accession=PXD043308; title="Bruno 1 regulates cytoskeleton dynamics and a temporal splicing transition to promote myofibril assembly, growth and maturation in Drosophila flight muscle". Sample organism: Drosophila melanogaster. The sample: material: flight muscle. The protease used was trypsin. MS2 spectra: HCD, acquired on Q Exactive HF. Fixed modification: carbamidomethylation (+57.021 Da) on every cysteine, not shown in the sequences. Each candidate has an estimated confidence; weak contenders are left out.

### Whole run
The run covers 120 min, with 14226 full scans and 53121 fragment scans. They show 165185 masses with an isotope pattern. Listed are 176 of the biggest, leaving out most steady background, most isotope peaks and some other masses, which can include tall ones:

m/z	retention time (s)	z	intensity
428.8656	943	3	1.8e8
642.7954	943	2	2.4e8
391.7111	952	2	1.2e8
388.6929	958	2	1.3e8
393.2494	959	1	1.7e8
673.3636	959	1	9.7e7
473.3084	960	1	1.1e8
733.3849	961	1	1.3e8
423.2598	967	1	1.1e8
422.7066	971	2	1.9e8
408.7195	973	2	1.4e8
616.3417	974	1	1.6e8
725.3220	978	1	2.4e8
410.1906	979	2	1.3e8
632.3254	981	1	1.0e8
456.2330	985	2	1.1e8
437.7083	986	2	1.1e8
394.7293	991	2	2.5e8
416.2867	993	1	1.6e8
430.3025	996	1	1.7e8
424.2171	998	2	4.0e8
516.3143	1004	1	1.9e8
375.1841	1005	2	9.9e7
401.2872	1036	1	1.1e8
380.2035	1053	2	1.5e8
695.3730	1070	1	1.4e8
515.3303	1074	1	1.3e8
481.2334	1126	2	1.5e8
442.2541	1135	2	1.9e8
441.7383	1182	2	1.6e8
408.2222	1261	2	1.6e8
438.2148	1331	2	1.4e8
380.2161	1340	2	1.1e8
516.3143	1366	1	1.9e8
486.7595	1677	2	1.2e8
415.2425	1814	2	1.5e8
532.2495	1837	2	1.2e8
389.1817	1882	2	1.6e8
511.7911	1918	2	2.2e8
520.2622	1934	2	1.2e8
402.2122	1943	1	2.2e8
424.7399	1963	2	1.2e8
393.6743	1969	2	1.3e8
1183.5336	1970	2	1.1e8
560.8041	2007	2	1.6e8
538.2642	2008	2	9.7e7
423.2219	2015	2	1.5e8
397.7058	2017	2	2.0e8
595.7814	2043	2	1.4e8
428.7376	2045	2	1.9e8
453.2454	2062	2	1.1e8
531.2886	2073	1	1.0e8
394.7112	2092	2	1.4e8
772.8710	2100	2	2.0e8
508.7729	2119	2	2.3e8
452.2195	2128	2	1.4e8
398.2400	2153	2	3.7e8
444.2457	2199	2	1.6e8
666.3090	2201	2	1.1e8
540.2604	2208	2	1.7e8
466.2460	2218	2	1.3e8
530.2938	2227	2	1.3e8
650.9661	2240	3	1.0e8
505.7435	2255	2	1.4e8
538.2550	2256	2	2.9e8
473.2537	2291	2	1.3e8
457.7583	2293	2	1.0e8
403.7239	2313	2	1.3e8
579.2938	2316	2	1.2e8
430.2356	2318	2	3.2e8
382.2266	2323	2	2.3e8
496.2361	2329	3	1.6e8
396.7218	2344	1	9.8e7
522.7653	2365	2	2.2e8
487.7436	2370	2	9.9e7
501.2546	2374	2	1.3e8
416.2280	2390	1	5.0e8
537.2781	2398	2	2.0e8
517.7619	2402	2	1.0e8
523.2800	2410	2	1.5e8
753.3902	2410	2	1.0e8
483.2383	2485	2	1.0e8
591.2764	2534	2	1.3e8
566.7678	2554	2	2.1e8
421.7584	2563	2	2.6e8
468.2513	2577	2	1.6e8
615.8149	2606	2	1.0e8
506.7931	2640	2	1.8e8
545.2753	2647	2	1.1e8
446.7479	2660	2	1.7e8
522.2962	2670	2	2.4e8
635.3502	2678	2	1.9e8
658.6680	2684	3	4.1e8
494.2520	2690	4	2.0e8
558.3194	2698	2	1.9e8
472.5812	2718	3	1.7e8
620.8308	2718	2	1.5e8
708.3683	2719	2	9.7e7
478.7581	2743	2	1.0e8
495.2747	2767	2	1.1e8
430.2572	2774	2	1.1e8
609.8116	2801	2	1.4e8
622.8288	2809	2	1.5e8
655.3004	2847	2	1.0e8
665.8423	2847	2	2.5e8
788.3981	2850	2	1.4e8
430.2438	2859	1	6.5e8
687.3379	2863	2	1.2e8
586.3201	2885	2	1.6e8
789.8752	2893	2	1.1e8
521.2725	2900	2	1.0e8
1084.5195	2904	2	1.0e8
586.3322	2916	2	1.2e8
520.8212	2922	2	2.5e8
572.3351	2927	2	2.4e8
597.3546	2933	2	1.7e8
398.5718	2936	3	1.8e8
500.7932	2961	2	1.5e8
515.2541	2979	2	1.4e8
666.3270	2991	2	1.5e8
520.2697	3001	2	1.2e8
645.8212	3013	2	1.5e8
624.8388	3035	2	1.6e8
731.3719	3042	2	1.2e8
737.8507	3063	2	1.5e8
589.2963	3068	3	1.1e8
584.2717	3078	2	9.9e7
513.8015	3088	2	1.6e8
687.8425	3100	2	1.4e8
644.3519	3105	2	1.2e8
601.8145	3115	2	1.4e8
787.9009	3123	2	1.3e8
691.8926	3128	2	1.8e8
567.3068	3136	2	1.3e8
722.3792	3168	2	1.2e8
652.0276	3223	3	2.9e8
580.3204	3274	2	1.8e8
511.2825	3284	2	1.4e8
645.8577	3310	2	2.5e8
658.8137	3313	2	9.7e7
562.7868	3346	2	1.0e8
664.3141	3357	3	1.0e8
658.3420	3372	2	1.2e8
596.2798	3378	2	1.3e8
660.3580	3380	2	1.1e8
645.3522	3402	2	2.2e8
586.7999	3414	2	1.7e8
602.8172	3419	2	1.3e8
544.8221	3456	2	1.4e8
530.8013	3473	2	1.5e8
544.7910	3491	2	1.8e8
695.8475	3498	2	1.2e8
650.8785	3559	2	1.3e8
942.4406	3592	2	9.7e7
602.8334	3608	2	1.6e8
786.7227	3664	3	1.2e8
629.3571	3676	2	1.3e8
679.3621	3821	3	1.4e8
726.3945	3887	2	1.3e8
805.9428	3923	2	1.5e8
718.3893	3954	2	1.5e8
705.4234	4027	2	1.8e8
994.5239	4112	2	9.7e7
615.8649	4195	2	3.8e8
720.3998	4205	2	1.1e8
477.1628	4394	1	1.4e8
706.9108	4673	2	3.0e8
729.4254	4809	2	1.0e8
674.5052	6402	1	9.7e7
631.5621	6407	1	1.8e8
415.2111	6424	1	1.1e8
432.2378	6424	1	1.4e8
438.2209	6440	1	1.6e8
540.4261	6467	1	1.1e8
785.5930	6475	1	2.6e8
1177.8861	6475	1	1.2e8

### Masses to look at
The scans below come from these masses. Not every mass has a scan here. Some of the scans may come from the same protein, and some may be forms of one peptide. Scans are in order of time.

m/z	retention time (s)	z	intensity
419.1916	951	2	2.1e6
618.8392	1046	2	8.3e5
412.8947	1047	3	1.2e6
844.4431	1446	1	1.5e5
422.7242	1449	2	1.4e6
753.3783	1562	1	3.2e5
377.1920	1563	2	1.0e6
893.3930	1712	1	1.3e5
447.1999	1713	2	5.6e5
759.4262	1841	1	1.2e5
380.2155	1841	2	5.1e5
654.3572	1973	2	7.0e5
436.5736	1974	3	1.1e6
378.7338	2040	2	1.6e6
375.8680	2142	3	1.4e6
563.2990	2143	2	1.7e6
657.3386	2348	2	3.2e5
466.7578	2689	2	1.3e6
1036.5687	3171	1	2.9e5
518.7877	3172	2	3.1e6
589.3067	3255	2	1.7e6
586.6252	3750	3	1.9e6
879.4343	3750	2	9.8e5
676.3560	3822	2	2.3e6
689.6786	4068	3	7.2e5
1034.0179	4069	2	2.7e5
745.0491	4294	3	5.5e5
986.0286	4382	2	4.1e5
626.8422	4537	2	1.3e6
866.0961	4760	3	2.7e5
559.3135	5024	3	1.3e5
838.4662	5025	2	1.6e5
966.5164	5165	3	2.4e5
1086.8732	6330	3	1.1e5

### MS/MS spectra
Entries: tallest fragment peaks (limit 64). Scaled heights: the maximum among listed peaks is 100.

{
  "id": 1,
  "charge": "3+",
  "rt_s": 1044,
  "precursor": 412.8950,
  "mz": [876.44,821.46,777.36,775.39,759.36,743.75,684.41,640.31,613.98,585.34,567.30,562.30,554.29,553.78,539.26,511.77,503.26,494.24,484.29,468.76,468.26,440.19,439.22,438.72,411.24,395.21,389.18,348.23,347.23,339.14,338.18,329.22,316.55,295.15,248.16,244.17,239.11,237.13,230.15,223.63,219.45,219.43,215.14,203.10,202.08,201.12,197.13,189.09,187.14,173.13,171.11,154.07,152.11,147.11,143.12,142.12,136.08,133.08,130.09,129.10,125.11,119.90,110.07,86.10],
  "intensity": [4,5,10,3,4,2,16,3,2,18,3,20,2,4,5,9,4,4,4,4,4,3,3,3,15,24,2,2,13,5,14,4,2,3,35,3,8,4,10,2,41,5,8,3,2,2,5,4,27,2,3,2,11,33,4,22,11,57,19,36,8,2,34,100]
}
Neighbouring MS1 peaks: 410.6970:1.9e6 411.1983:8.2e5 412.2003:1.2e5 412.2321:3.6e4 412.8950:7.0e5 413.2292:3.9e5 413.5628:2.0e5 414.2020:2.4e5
Fragment ions: 147.11 is y1 +K, 248.16 is y2 +T, 347.23 is y3 +V, 484.29 is y4 +H, 585.34 is y5 +T, 684.41 is y6 +V, 821.46 is y7 +H, 411.24 is y7(2+), 468.26 is y8(2+) +N, 511.77 is y9(2+) +S, 562.30 is y10(2+) +T, 215.14 is b2 +LT, 129.10 is y1-H2O, 130.09 is y1-NH3, 230.15 is y2-H2O, 329.22 is y3-H2O, 503.26 is y9-NH3(2+), 553.78 is y10-NH3(2+), 197.13 is b2-H2O, 187.14 is a2, 173.13 is internal-VT-CO, 189.09 is internal-TS, 201.12 is internal-VT, 202.08 is internal-SN, 237.13 is internal-HV, 239.11 is internal-TH, 338.18 is internal-HVT, 339.14 is internal-SNH, 440.19 is internal-TSNH, 86.10 is immonium L/I, 110.07 is immonium H, 468.76 is y8(2+) iso1
Peptide candidates:
1) LTSNHVTHVTK	0.99

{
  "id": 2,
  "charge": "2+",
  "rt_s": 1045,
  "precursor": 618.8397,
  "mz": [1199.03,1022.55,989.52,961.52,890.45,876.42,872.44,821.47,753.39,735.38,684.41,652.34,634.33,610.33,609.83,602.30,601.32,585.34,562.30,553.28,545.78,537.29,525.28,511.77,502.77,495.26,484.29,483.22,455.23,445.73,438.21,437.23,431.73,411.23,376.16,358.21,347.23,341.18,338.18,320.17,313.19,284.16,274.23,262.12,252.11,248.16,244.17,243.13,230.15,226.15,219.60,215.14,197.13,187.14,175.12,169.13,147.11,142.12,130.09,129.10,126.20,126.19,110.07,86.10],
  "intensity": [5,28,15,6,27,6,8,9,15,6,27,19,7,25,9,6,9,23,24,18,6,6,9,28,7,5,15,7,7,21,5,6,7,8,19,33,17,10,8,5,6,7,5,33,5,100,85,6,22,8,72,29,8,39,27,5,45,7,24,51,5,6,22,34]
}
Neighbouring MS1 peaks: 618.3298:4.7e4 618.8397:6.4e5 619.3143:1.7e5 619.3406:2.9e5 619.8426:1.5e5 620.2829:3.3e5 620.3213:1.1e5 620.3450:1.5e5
Same neutral mass as scan 1, at another charge and at about the same time. Recurring here: that scan's y3, y4, y5, y6, y7, y7(2+), y9(2+) and y10(2+).
Fragment ions: 147.11 is y1 +K, 248.16 is y2 +T, 347.23 is y3 +V, 484.29 is y4 +H, 585.34 is y5 +T, 684.41 is y6 +V, 821.47 is y7 +H, 411.23 is y7(2+), 1022.55 is y9 +SN, 511.77 is y9(2+), 562.30 is y10(2+) +T, 215.14 is b2 +LT, 553.28 is b5 +SNH, 652.34 is b6 +V, 753.39 is b7 +T, 890.45 is b8 +H, 445.73 is b8(2+), 989.52 is b9 +V, 495.26 is b9(2+), 545.78 is b10(2+) +T, 129.10 is y1-H2O, 130.09 is y1-NH3, 230.15 is y2-H2O, 502.77 is y9-H2O(2+), 197.13 is b2-H2O, 284.16 is b3-H2O, 634.33 is b6-H2O, 735.38 is b7-H2O, 872.44 is b8-H2O, 187.14 is a2, 525.28 is a5, 609.83 is prec-H2O(2+), 610.33 is prec-NH3(2+), 252.11 is internal-NH, 338.18 is internal-HVT, 86.10 is immonium L/I, 110.07 is immonium H
Peptide candidates:
1) LTSNHVTHVTK	0.99

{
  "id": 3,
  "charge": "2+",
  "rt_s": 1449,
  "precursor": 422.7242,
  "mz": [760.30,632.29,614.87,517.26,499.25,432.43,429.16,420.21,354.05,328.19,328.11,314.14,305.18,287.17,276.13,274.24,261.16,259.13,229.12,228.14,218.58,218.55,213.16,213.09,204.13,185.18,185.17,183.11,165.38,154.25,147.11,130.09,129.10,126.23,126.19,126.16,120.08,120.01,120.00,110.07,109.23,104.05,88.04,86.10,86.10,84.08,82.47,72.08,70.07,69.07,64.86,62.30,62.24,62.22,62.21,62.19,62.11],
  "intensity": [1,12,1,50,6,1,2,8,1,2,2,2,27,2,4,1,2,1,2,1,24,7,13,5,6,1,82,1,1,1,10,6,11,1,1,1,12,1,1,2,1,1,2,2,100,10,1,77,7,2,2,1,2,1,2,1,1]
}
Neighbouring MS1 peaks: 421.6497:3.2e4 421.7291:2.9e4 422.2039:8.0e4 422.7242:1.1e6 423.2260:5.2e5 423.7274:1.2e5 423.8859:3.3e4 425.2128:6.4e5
Fragment ions: 147.11 is y1 +K, 204.13 is y2 +G, 305.18 is y3 +T, 420.21 is y4 +D, 517.26 is y5 +P, 259.13 is y5(2+), 632.29 is y6 +D, 213.16 is b2 +VI, 328.19 is b3 +D, 129.10 is y1-H2O, 130.09 is y1-NH3, 287.17 is y3-H2O, 499.25 is y5-H2O, 185.17 is a2, 213.09 is internal-DP, 229.12 is internal-ID, 314.14 is internal-PDT, 328.11 is internal-DPD, 429.16 is internal-DPDT, 70.07 is immonium P, 72.08 is immonium V, 84.08 is immonium K-NH3, 86.10 is immonium L/I, 88.04 is immonium D
Peptide candidates:
1) VIDPDTGK	0.99

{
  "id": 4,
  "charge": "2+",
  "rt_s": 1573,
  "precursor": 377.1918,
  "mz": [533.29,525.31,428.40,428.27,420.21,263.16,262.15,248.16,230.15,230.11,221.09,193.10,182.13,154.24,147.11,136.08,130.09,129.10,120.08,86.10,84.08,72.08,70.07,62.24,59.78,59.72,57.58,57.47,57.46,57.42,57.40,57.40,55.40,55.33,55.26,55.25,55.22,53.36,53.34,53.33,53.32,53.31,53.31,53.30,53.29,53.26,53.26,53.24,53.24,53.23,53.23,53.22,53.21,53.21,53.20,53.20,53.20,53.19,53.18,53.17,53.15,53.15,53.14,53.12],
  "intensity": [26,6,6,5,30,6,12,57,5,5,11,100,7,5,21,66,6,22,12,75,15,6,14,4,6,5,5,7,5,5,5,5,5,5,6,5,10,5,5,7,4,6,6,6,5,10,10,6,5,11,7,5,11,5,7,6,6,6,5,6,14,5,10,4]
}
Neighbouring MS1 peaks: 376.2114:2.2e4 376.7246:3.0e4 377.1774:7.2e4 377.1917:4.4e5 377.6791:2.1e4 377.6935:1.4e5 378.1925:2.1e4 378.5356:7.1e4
Fragment ions: 147.11 is y1 +K, 248.16 is y2 +T, 420.21 is y4 +GD, 533.29 is y5 +I, 221.09 is b2 +GY, 129.10 is y1-H2O, 130.09 is y1-NH3, 230.15 is y2-H2O, 193.10 is a2, 84.08 is immonium K-NH3, 86.10 is immonium L/I, 136.08 is immonium Y
Peptide candidates:
1) GYIGDTK	0.95

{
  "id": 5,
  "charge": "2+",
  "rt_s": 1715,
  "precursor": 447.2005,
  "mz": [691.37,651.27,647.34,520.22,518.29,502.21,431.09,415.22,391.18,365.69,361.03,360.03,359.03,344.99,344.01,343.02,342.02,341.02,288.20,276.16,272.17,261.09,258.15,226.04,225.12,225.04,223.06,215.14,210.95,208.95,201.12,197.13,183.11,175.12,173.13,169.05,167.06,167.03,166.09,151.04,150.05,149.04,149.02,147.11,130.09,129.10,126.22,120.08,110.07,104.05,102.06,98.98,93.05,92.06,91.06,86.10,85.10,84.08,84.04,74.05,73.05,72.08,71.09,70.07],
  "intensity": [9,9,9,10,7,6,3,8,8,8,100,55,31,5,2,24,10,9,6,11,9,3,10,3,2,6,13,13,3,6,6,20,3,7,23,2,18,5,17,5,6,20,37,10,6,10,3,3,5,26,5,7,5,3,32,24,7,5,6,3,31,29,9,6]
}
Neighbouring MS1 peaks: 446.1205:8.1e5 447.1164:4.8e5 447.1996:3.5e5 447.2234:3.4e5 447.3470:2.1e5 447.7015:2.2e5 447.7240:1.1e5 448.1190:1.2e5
Fragment ions: 147.11 is y1 +K, 276.16 is y2 +E, 391.18 is y3 +D, 520.22 is y4 +E, 651.27 is y5 +M, 129.10 is y1-H2O, 130.09 is y1-NH3, 258.15 is y2-H2O, 502.21 is y4-H2O, 225.12 is b2-H2O, 102.06 is a1, 215.14 is a2, 84.04 is immonium E-H2O, 84.08 is immonium K-NH3, 86.10 is immonium L/I, 104.05 is immonium M
Peptide candidates:
1) ELMEDEK	0.99

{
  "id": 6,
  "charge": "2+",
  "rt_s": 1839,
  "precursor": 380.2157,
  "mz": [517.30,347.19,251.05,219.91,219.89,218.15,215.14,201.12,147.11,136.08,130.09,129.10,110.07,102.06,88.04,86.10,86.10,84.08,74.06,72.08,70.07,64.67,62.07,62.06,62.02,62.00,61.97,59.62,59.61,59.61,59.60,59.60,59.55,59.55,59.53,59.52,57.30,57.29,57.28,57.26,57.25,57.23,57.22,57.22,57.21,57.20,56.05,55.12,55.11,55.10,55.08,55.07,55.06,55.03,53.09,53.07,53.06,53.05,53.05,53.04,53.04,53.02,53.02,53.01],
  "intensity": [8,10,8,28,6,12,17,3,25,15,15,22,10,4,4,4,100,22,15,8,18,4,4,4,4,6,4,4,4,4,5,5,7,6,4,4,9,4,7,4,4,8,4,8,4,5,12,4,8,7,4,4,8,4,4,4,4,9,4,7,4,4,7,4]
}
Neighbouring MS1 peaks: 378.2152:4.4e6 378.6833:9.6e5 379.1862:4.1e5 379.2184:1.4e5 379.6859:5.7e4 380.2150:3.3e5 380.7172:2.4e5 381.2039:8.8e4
Fragment ions: 147.11 is y1 +K, 218.15 is y2 +A, 517.30 is y5 +DAI, 129.10 is y1-H2O, 130.09 is y1-NH3, 201.12 is y2-NH3, 215.14 is a2, 84.08 is immonium K-NH3, 86.10 is immonium L/I, 88.04 is immonium D, 102.06 is immonium E
Peptide candidates:
1) LEDAIAK	0.95

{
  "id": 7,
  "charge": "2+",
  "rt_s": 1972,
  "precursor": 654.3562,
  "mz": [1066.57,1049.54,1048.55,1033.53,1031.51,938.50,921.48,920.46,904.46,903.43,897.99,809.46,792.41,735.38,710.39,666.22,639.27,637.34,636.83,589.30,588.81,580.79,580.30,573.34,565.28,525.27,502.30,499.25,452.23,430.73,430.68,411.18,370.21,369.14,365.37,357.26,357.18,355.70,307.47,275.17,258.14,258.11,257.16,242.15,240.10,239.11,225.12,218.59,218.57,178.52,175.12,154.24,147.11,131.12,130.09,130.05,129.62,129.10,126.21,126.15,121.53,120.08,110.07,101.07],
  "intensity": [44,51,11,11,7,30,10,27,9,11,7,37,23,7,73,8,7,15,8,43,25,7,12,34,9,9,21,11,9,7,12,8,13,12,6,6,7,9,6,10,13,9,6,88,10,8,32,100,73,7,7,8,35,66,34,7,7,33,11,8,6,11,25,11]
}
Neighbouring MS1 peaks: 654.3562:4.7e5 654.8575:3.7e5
Fragment ions: 147.11 is y1 +K, 275.17 is y2 +Q, 502.30 is y4 +NL, 573.34 is y5 +A, 710.39 is y6 +H, 355.70 is y6(2+), 809.46 is y7 +V, 938.50 is y8 +E, 1066.57 is y9 +Q, 242.15 is b2 +IQ, 370.21 is b3 +Q, 499.25 is b4 +E, 735.38 is b6 +VH, 920.46 is b8 +AN, 129.10 is y1-H2O, 130.09 is y1-NH3, 257.16 is y2-H2O, 258.14 is y2-NH3, 921.48 is y8-NH3, 1048.55 is y9-H2O, 1049.54 is y9-NH3, 525.27 is y9-NH3(2+), 588.81 is y10-H2O(2+), 589.30 is y10-NH3(2+), 225.12 is b2-NH3, 580.30 is b5-H2O, 903.43 is b8-NH3, 240.10 is internal-QE-H2O, 258.11 is internal-QE, 357.18 is internal-QEV, 101.07 is immonium Q, 110.07 is immonium H
Peptide candidates:
1) IQQEVHANLQK	0.99

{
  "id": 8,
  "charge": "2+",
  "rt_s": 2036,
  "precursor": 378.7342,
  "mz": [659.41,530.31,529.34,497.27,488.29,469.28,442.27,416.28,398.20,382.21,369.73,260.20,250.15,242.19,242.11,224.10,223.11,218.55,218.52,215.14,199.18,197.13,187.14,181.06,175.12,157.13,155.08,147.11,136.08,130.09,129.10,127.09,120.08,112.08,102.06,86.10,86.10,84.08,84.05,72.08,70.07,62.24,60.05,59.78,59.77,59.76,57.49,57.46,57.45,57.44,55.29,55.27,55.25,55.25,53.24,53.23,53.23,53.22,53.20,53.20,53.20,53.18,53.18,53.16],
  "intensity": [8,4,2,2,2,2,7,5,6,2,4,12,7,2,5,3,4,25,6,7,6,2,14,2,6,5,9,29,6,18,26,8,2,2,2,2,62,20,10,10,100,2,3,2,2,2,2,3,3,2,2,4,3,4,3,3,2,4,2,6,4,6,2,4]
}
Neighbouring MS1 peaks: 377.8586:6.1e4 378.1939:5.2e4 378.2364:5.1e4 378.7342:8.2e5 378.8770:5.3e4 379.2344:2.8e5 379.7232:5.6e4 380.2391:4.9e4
Fragment ions: 147.11 is y1 +K, 260.20 is y2 +L, 659.41 is y7, 155.08 is b2 +PG, 242.11 is b3 +S, 398.20 is b5 +VG, 497.27 is b6 +V, 129.10 is y1-H2O, 130.09 is y1-NH3, 242.19 is y2-H2O, 224.10 is b3-H2O, 127.09 is a2, 469.28 is a6, 369.73 is prec-H2O(2+), 60.05 is immonium S, 70.07 is immonium P, 72.08 is immonium V, 84.08 is immonium K-NH3, 86.10 is immonium L/I
Peptide candidates:
1) PGSVGVLK	0.98

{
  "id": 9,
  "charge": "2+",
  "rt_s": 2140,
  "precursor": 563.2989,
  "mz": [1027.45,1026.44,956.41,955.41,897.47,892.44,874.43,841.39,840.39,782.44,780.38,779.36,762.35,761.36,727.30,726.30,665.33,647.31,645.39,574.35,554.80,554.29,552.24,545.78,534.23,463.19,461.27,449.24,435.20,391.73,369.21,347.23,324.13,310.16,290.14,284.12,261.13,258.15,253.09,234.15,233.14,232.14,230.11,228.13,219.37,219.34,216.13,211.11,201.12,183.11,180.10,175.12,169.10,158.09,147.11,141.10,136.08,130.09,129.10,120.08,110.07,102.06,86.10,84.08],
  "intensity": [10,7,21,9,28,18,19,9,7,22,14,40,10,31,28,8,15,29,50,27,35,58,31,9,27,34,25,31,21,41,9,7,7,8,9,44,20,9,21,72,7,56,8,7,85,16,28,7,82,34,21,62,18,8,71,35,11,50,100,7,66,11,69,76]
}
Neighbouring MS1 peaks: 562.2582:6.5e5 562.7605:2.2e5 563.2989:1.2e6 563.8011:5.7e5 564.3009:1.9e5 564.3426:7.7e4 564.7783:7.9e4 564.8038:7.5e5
Fragment ions: 147.11 is y1 +K, 234.15 is y2 +S, 347.23 is y3 +L, 461.27 is y4 +N, 574.35 is y5 +I, 645.39 is y6 +A, 782.44 is y7 +H, 391.73 is y7(2+), 897.47 is y8 +D, 449.24 is y8(2+), 552.24 is b5, 665.33 is b6 +I, 779.36 is b7 +N, 892.44 is b8 +L, 129.10 is y1-H2O, 130.09 is y1-NH3, 216.13 is y2-H2O, 211.11 is b2-H2O, 463.19 is b4-H2O, 534.23 is b5-H2O, 647.31 is b6-H2O, 761.36 is b7-H2O, 762.35 is b7-NH3, 874.43 is b8-H2O, 102.06 is a1, 201.12 is a2, 554.29 is prec-H2O(2+), 228.13 is internal-IN, 253.09 is internal-DH, 324.13 is internal-DHA, 84.08 is immonium K-NH3, 86.10 is immonium L/I, 110.07 is immonium H
Peptide candidates:
1) EVDHAINLSK	0.99

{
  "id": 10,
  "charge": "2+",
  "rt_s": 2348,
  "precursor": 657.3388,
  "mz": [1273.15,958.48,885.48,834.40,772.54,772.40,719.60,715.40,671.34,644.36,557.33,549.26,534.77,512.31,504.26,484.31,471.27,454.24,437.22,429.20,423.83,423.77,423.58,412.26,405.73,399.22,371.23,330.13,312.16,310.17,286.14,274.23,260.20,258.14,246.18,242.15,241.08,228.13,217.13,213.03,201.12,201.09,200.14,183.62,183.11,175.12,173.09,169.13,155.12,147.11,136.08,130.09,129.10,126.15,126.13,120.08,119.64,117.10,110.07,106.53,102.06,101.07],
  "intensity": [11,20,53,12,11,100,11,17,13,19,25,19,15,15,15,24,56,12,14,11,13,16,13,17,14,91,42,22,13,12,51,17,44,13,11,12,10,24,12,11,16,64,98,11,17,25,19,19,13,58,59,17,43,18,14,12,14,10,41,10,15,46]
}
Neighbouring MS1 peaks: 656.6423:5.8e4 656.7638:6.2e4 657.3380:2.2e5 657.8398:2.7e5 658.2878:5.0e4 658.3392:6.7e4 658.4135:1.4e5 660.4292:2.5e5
Fragment ions: 147.11 is y1 +K, 246.18 is y2 +V, 557.33 is y5 +PDV, 644.36 is y6 +S, 715.40 is y7 +A, 958.48 is y9 +EN, 228.13 is b2 +NI, 129.10 is y1-H2O, 130.09 is y1-NH3, 534.77 is y10-H2O(2+), 200.14 is a2, 101.07 is immonium Q, 102.06 is immonium E
Peptide candidates:
1) NIQENASPDVVK	0.99

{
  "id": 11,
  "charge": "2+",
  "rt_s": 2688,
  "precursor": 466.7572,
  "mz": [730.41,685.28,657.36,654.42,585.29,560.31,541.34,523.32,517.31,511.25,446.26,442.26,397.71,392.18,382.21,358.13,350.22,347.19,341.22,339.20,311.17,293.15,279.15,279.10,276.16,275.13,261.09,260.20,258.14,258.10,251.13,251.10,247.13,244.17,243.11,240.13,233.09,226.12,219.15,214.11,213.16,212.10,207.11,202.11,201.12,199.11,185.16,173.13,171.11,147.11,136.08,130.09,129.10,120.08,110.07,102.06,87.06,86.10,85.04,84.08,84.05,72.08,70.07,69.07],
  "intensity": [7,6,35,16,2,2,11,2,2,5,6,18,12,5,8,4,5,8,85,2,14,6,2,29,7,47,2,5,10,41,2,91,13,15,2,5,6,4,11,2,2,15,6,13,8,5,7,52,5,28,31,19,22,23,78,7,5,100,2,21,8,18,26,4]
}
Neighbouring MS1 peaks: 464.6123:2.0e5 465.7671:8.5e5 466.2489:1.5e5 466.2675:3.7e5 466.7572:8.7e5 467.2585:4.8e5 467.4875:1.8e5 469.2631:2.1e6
Fragment ions: 147.11 is y1 +K, 244.17 is y2 +P, 341.22 is y3 +P, 442.26 is y4 +T, 541.34 is y5 +V, 654.42 is y6 +I, 279.10 is b2 +DY, 392.18 is b3 +I, 129.10 is y1-H2O, 130.09 is y1-NH3, 523.32 is y5-H2O, 261.09 is b2-H2O, 251.10 is a2, 171.11 is internal-TP-CO, 173.13 is internal-VT-CO, 185.16 is internal-IV-CO, 199.11 is internal-TP, 201.12 is internal-VT, 213.16 is internal-IV, 70.07 is immonium P, 72.08 is immonium V, 84.08 is immonium K-NH3, 86.10 is immonium L/I, 136.08 is immonium Y
Peptide candidates:
1) DYIVTPPK	0.99

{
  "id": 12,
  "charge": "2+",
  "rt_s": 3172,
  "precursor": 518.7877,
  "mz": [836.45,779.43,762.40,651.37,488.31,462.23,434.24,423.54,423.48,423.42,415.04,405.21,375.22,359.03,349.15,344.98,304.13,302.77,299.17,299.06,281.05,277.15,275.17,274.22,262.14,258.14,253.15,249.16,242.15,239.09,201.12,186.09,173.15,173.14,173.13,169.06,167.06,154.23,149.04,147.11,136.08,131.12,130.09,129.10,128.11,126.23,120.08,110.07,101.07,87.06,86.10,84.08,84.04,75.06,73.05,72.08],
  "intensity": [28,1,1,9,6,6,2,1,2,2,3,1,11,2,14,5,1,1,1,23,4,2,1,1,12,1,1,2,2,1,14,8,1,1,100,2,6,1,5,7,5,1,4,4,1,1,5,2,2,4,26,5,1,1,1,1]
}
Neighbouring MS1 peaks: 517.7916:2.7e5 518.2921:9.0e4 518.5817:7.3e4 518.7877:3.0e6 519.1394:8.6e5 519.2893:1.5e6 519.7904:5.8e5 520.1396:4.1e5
Fragment ions: 147.11 is y1 +K, 262.14 is y2 +D, 375.22 is y3 +L, 488.31 is y4 +I, 651.37 is y5 +Y, 779.43 is y6 +Q, 836.45 is y7 +G, 201.12 is b2 +SL, 258.14 is b3 +G, 129.10 is y1-H2O, 130.09 is y1-NH3, 173.13 is a2, 186.09 is internal-GQ, 249.16 is internal-YI-CO, 277.15 is internal-YI, 299.17 is internal-LGQ, 349.15 is internal-GQY, 405.21 is internal-QYI, 462.23 is internal-LGQY, 84.04 is immonium Q-NH3, 84.08 is immonium K-NH3, 86.10 is immonium L/I, 101.07 is immonium Q, 136.08 is immonium Y
Peptide candidates:
1) SLGQYILDK	0.99

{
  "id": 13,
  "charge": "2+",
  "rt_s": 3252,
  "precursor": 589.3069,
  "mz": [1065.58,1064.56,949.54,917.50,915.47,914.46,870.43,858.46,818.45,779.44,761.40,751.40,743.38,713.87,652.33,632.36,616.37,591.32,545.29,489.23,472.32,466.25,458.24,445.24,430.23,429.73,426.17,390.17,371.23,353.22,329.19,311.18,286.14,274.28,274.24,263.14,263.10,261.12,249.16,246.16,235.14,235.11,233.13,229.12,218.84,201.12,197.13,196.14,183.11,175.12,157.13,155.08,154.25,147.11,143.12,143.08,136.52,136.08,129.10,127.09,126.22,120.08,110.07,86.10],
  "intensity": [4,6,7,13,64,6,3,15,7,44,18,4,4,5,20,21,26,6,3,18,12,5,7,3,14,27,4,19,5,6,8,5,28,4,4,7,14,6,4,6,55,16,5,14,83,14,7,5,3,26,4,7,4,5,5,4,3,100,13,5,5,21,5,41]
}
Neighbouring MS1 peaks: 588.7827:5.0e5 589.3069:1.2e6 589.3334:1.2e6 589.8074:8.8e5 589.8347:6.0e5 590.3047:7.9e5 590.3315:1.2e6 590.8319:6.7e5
Fragment ions: 175.12 is y1 +R, 246.16 is y2 +A, 472.32 is y4 +LI, 632.36 is y5 +C, 761.40 is y6 +E, 858.46 is y7 +P, 429.73 is y7(2+), 915.47 is y8 +G, 458.24 is y8(2+), 263.14 is b2 +VY, 743.38 is y6-H2O, 235.14 is a2, 127.09 is internal-GP-CO, 155.08 is internal-GP, 86.10 is immonium L/I, 136.08 is immonium Y
Peptide candidates:
1) VYGPECLIAR	0.99

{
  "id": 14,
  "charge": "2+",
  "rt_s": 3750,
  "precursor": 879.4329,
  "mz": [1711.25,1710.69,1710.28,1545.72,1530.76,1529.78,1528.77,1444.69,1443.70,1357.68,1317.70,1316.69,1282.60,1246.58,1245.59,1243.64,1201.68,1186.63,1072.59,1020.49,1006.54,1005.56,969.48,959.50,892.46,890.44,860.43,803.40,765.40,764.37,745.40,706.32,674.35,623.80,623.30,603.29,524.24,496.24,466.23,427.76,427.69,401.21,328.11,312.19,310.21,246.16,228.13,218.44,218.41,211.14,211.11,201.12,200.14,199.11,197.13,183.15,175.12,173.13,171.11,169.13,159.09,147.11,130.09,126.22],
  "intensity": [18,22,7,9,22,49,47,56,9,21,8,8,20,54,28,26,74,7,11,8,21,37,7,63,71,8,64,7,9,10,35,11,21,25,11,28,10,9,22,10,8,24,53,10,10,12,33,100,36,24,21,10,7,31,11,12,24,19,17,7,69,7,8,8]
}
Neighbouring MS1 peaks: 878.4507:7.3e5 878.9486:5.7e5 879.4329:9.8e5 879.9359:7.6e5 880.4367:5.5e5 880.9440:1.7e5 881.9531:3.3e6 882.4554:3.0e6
Fragment ions: 147.11 is y1 +K, 466.23 is y4 +GFD, 603.29 is y5 +H, 803.40 is y7 +SL, 860.43 is y8 +G, 959.50 is y9 +V, 1072.59 is y10 +I, 1186.63 is y11 +N, 1243.64 is y12 +G, 1357.68 is y13 +N, 130.09 is y1-NH3, 159.09 is immonium W
Peptide candidates:
1) VDWNGNIVGSLHGFDK	0.99
Looks chimeric with: LPTPTPEELAAMEEAR/2 at m/z 877.94, with 175.12 is y1, 211.14 is b2, 246.16 is y2, 312.19 is b3, 706.32 is y6, 890.44 is y8, 1245.59 is y11

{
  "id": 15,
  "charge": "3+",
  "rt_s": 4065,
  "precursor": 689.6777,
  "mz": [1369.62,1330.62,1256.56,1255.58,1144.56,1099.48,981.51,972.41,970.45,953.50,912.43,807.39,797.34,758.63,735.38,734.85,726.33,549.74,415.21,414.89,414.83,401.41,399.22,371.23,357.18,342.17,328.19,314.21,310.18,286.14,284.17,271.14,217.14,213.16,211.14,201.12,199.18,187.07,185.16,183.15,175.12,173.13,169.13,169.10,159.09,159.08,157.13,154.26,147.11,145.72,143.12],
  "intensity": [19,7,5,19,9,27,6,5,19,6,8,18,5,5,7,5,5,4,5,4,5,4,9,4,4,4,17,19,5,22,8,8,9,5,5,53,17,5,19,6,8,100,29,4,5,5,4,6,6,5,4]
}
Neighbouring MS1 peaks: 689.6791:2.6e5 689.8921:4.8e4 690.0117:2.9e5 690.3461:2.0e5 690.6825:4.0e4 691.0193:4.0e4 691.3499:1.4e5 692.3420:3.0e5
Fragment ions: 147.11 is y1 +K, 284.17 is y2 +H, 415.21 is y3 +M, 807.39 is y7, 970.45 is y8 +Y, 1099.48 is y9 +E, 1255.58 is y11 +GV, 1369.62 is y12 +N, 734.85 is y13(2+) +V, 201.12 is b2 +TV, 314.21 is b3 +L, 726.33 is y13-NH3(2+), 173.13 is a2, 159.08 is internal-SA, 185.16 is internal-VL-CO, 187.07 is internal-DA, 213.16 is internal-VL, 271.14 is internal-VNG, 286.14 is internal-VDA, 328.19 is internal-LVD, 399.22 is internal-LVDA
Peptide candidates:
1) TVLVDAVNGVEYSASFMHK	0.99

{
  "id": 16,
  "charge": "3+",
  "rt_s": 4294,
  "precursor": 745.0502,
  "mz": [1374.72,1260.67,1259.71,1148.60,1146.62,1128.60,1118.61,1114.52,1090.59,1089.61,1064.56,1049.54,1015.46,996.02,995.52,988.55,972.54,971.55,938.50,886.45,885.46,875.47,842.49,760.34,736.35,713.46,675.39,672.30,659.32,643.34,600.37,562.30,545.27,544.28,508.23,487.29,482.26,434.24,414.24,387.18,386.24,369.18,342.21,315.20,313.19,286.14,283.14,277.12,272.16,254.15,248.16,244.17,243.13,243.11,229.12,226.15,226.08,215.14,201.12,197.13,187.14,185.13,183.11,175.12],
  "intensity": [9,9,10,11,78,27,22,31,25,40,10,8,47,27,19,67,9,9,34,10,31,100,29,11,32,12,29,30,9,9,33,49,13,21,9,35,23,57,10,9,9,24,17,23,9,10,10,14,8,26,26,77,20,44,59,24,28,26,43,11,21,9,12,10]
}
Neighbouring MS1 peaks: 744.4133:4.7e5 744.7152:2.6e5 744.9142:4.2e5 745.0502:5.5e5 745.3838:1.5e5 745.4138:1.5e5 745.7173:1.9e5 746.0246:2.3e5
Fragment ions: 244.17 is y2 +PK, 315.20 is y3 +A, 386.24 is y4 +A, 487.29 is y5 +T, 600.37 is y6 +I, 713.46 is y7 +L, 842.49 is y8 +E, 971.55 is y9 +E, 1118.61 is y10 +F, 938.50 is y16(2+), 995.52 is y17(2+) +N, 243.11 is b2 +NQ, 1015.46 is b8, 508.23 is b8(2+), 1114.52 is b9 +V, 760.34 is b12(2+) +FEE, 226.15 is y2-H2O, 226.08 is b2-NH3, 996.02 is y17(2+) iso1
Peptide candidates:
1) NQNPFREEVFEELITAAPK via the M+1 peak	0.99

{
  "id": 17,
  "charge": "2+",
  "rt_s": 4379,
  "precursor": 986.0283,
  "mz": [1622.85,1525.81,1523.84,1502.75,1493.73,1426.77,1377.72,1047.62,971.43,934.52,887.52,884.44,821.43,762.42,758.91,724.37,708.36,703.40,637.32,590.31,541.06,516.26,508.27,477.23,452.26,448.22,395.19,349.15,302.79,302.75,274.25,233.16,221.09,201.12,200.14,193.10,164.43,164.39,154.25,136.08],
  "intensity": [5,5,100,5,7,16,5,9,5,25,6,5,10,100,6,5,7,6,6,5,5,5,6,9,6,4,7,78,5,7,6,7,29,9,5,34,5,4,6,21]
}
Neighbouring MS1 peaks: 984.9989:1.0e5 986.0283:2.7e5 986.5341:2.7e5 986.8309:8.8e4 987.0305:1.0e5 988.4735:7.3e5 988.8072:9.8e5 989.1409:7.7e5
Fragment ions: 477.23 is y4, 590.31 is y5 +L, 703.40 is y6 +L, 887.52 is y8 +AL, 1426.77 is y13, 1523.84 is y14 +P, 762.42 is y14(2+), 221.09 is b2 +GY, 349.15 is b3 +Q, 448.22 is b4 +V, 193.10 is a2, 395.19 is internal-PPAE, 508.27 is internal-PPAEI, 637.32 is internal-PPAEIE, 136.08 is immonium Y
Peptide candidates:
1) GYQVPPAEIEALLLTNDK	0.90

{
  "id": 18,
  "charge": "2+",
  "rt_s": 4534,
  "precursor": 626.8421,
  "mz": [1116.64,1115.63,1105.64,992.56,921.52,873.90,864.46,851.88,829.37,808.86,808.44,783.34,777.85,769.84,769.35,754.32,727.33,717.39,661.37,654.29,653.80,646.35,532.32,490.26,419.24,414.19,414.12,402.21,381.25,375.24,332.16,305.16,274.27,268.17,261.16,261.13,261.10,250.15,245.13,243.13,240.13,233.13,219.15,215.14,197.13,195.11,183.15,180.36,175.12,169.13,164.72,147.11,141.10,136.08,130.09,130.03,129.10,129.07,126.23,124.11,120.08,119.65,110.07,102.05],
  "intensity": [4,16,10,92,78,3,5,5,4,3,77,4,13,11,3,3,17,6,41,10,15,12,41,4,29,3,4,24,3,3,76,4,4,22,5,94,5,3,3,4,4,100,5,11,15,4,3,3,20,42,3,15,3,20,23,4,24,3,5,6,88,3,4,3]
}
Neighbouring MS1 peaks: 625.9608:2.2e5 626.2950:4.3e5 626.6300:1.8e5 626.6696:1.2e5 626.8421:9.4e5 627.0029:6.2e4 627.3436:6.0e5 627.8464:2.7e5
Fragment ions: 175.12 is y1 +R, 419.24 is y3 +PF, 532.32 is y4 +L, 661.37 is y5 +E, 808.44 is y6 +F, 921.52 is y7 +L, 992.56 is y8 +A, 1105.64 is y9 +L, 261.13 is b2 +M(ox)L, 332.16 is b3 +A, 305.16 is y2-NH3, 402.21 is y3-NH3, 197.13 is b2-CH4SO, 268.17 is b3-CH4SO, 381.25 is b4-CH4SO, 233.13 is a2, 215.14 is internal-EL-CO, 243.13 is internal-EL, 245.13 is internal-PF, 102.05 is immonium E, 120.08 is immonium F
Peptide candidates:
1) M(ox)LALFELPFR	0.99

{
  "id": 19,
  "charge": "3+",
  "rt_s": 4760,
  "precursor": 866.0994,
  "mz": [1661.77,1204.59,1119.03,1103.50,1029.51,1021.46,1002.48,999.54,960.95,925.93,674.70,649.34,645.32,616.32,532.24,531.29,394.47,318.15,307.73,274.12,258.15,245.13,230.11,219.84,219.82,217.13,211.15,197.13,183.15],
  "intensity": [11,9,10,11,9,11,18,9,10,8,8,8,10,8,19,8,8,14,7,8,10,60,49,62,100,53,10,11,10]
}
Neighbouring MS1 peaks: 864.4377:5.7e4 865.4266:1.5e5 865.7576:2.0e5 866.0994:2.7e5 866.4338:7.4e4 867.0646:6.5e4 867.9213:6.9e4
Fragment ions: no assignments
Peptide candidates: no reliable match

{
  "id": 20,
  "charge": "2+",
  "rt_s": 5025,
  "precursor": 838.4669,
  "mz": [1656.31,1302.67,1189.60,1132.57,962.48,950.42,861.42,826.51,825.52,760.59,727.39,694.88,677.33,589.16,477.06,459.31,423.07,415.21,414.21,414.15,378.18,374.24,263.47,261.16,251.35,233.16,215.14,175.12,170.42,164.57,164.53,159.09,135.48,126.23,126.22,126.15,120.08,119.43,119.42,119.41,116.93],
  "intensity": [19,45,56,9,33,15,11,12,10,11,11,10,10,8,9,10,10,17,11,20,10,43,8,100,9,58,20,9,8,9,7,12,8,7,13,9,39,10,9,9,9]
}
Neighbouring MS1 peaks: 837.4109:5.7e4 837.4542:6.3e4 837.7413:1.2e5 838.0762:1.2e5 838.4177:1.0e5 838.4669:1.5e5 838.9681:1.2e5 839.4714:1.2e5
Fragment ions: 415.21 is y3 +HMK, 861.42 is y7, 962.48 is y8 +T, 1132.57 is y10 +GL, 1189.60 is y11 +G, 1302.67 is y12 +L, 261.16 is b2 +FL, 374.24 is b3 +L, 233.16 is a2, 215.14 is internal-LT, 120.08 is immonium F
Peptide candidates:
1) FLLLGGLTGFLEHMK	0.99

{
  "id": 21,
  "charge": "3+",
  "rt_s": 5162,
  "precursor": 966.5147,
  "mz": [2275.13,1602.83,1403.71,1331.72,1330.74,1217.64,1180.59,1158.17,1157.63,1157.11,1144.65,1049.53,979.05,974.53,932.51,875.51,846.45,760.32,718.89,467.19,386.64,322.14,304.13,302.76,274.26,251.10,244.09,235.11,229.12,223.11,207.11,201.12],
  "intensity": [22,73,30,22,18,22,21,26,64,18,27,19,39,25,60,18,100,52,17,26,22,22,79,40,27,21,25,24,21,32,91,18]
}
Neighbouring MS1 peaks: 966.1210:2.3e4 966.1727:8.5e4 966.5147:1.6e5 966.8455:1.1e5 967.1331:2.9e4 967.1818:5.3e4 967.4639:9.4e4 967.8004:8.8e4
Fragment ions: 846.45 is y7, 974.53 is y8 +K, 1144.65 is y10 +GL, 1602.83 is y14, 979.05 is y17(2+) +IQL, 1157.11 is y20(2+) +NEI, 1331.72 is y23(2+) +SYV, 235.11 is b2 +SF, 322.14 is b3 +S, 304.13 is b3-H2O, 467.19 is b4-H2O, 207.11 is a2, 201.12 is internal-LS, 223.11 is internal-SY-CO, 251.10 is internal-SY
Peptide candidates:
1) SFSYVNEIIQLSLEEGLKPNEAFLR via the M+1 peak	0.85

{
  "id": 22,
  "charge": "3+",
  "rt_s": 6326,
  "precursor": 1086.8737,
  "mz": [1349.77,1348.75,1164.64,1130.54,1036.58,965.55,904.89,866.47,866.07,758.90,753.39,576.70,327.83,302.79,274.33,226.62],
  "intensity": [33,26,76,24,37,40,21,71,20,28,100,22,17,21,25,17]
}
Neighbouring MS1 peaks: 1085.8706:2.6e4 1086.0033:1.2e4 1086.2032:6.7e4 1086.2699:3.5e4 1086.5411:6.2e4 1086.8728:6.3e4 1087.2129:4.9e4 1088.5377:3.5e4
Fragment ions: no assignments
Peptide candidates: unidentified

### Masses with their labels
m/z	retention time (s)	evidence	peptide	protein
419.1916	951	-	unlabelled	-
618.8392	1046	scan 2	LTSNHVTHVTK	Hmu
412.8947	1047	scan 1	LTSNHVTHVTK	Hmu
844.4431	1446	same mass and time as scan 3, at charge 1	VIDPDTGK	Luciferin 4-monooxygenase (Q9VCC6)
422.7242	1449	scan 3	VIDPDTGK	Luciferin 4-monooxygenase (Q9VCC6)
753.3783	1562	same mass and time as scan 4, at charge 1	GYIGDTK	Luciferin 4-monooxygenase (Q9VCC6)
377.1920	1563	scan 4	GYIGDTK	Luciferin 4-monooxygenase (Q9VCC6)
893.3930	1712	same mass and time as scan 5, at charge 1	ELMEDEK	Luciferin 4-monooxygenase (Q9VCC6)
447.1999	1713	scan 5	ELMEDEK	Luciferin 4-monooxygenase (Q9VCC6)
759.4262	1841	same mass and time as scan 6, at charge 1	LEDAIAK	RE45108p (Q9VRJ7)
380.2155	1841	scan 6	LEDAIAK	RE45108p (Q9VRJ7)
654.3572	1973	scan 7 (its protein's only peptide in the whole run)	IQQEVHANLQK	Bbd (rests on one peptide)
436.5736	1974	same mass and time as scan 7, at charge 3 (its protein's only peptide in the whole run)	IQQEVHANLQK	Bbd (rests on one peptide)
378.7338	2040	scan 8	PGSVGVLK	Luciferin 4-monooxygenase (Q9VCC6)
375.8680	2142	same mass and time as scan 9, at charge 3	EVDHAINLSK	Luciferin 4-monooxygenase (Q9VCC6)
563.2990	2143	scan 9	EVDHAINLSK	Luciferin 4-monooxygenase (Q9VCC6)
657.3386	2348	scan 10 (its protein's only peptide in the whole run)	NIQENASPDVVK	RabX4 (rests on one peptide)
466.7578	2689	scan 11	DYIVTPPK	Hmu
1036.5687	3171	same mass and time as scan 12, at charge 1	SLGQYILDK	Luciferin 4-monooxygenase (Q9VCC6)
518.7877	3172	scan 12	SLGQYILDK	Luciferin 4-monooxygenase (Q9VCC6)
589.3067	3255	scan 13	VYGPECLIAR	Hmu
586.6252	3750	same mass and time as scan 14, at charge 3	VDWNGNIVGSLHGFDK	Hmu
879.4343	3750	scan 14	VDWNGNIVGSLHGFDK	Hmu
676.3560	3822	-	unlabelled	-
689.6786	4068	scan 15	TVLVDAVNGVEYSASFMHK	Luciferin 4-monooxygenase (Q9VCC6)
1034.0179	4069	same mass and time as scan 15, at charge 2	TVLVDAVNGVEYSASFMHK	Luciferin 4-monooxygenase (Q9VCC6)
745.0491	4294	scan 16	NQNPFREEVFEELITAAPK via the M+1 peak	RE45108p (Q9VRJ7)
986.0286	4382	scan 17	GYQVPPAEIEALLLTNDK	Luciferin 4-monooxygenase (Q9VCC6)
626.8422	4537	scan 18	M(ox)LALFELPFR	Hmu
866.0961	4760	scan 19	unlabelled	-
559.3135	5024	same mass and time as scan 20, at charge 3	FLLLGGLTGFLEHMK	RE45108p (Q9VRJ7)
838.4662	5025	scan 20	FLLLGGLTGFLEHMK	RE45108p (Q9VRJ7)
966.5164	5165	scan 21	SFSYVNEIIQLSLEEGLKPNEAFLR via the M+1 peak	RE45108p (Q9VRJ7)
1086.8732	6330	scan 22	unlabelled	-

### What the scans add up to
- Scans 1, 2, 11, 13, 14 and 18: 5 peptides of Adipocyte plasma membrane-associated protein Hemomucin (Hmu, Q9VB46). These scans cover residues 37-44, 67-76, 92-102, 317-326 and 363-378 of its 579 residues.
- Scans 3, 4, 5, 8, 9, 12, 15 and 17: 8 peptides of Luciferin 4-monooxygenase (Dmel\CG6178, Q9VCC6). These scans cover residues 26-34, 42-60, 115-124, 169-175, 358-365, 372-379, 399-405 and 444-461 of its 544 residues.
- Scans 6, 16, 20 and 21: 4 peptides of RE45108p (Dmel\CG4611, Q9VRJ7). These scans cover residues 69-87, 430-444, 567-591 and 641-647 of its 703 residues.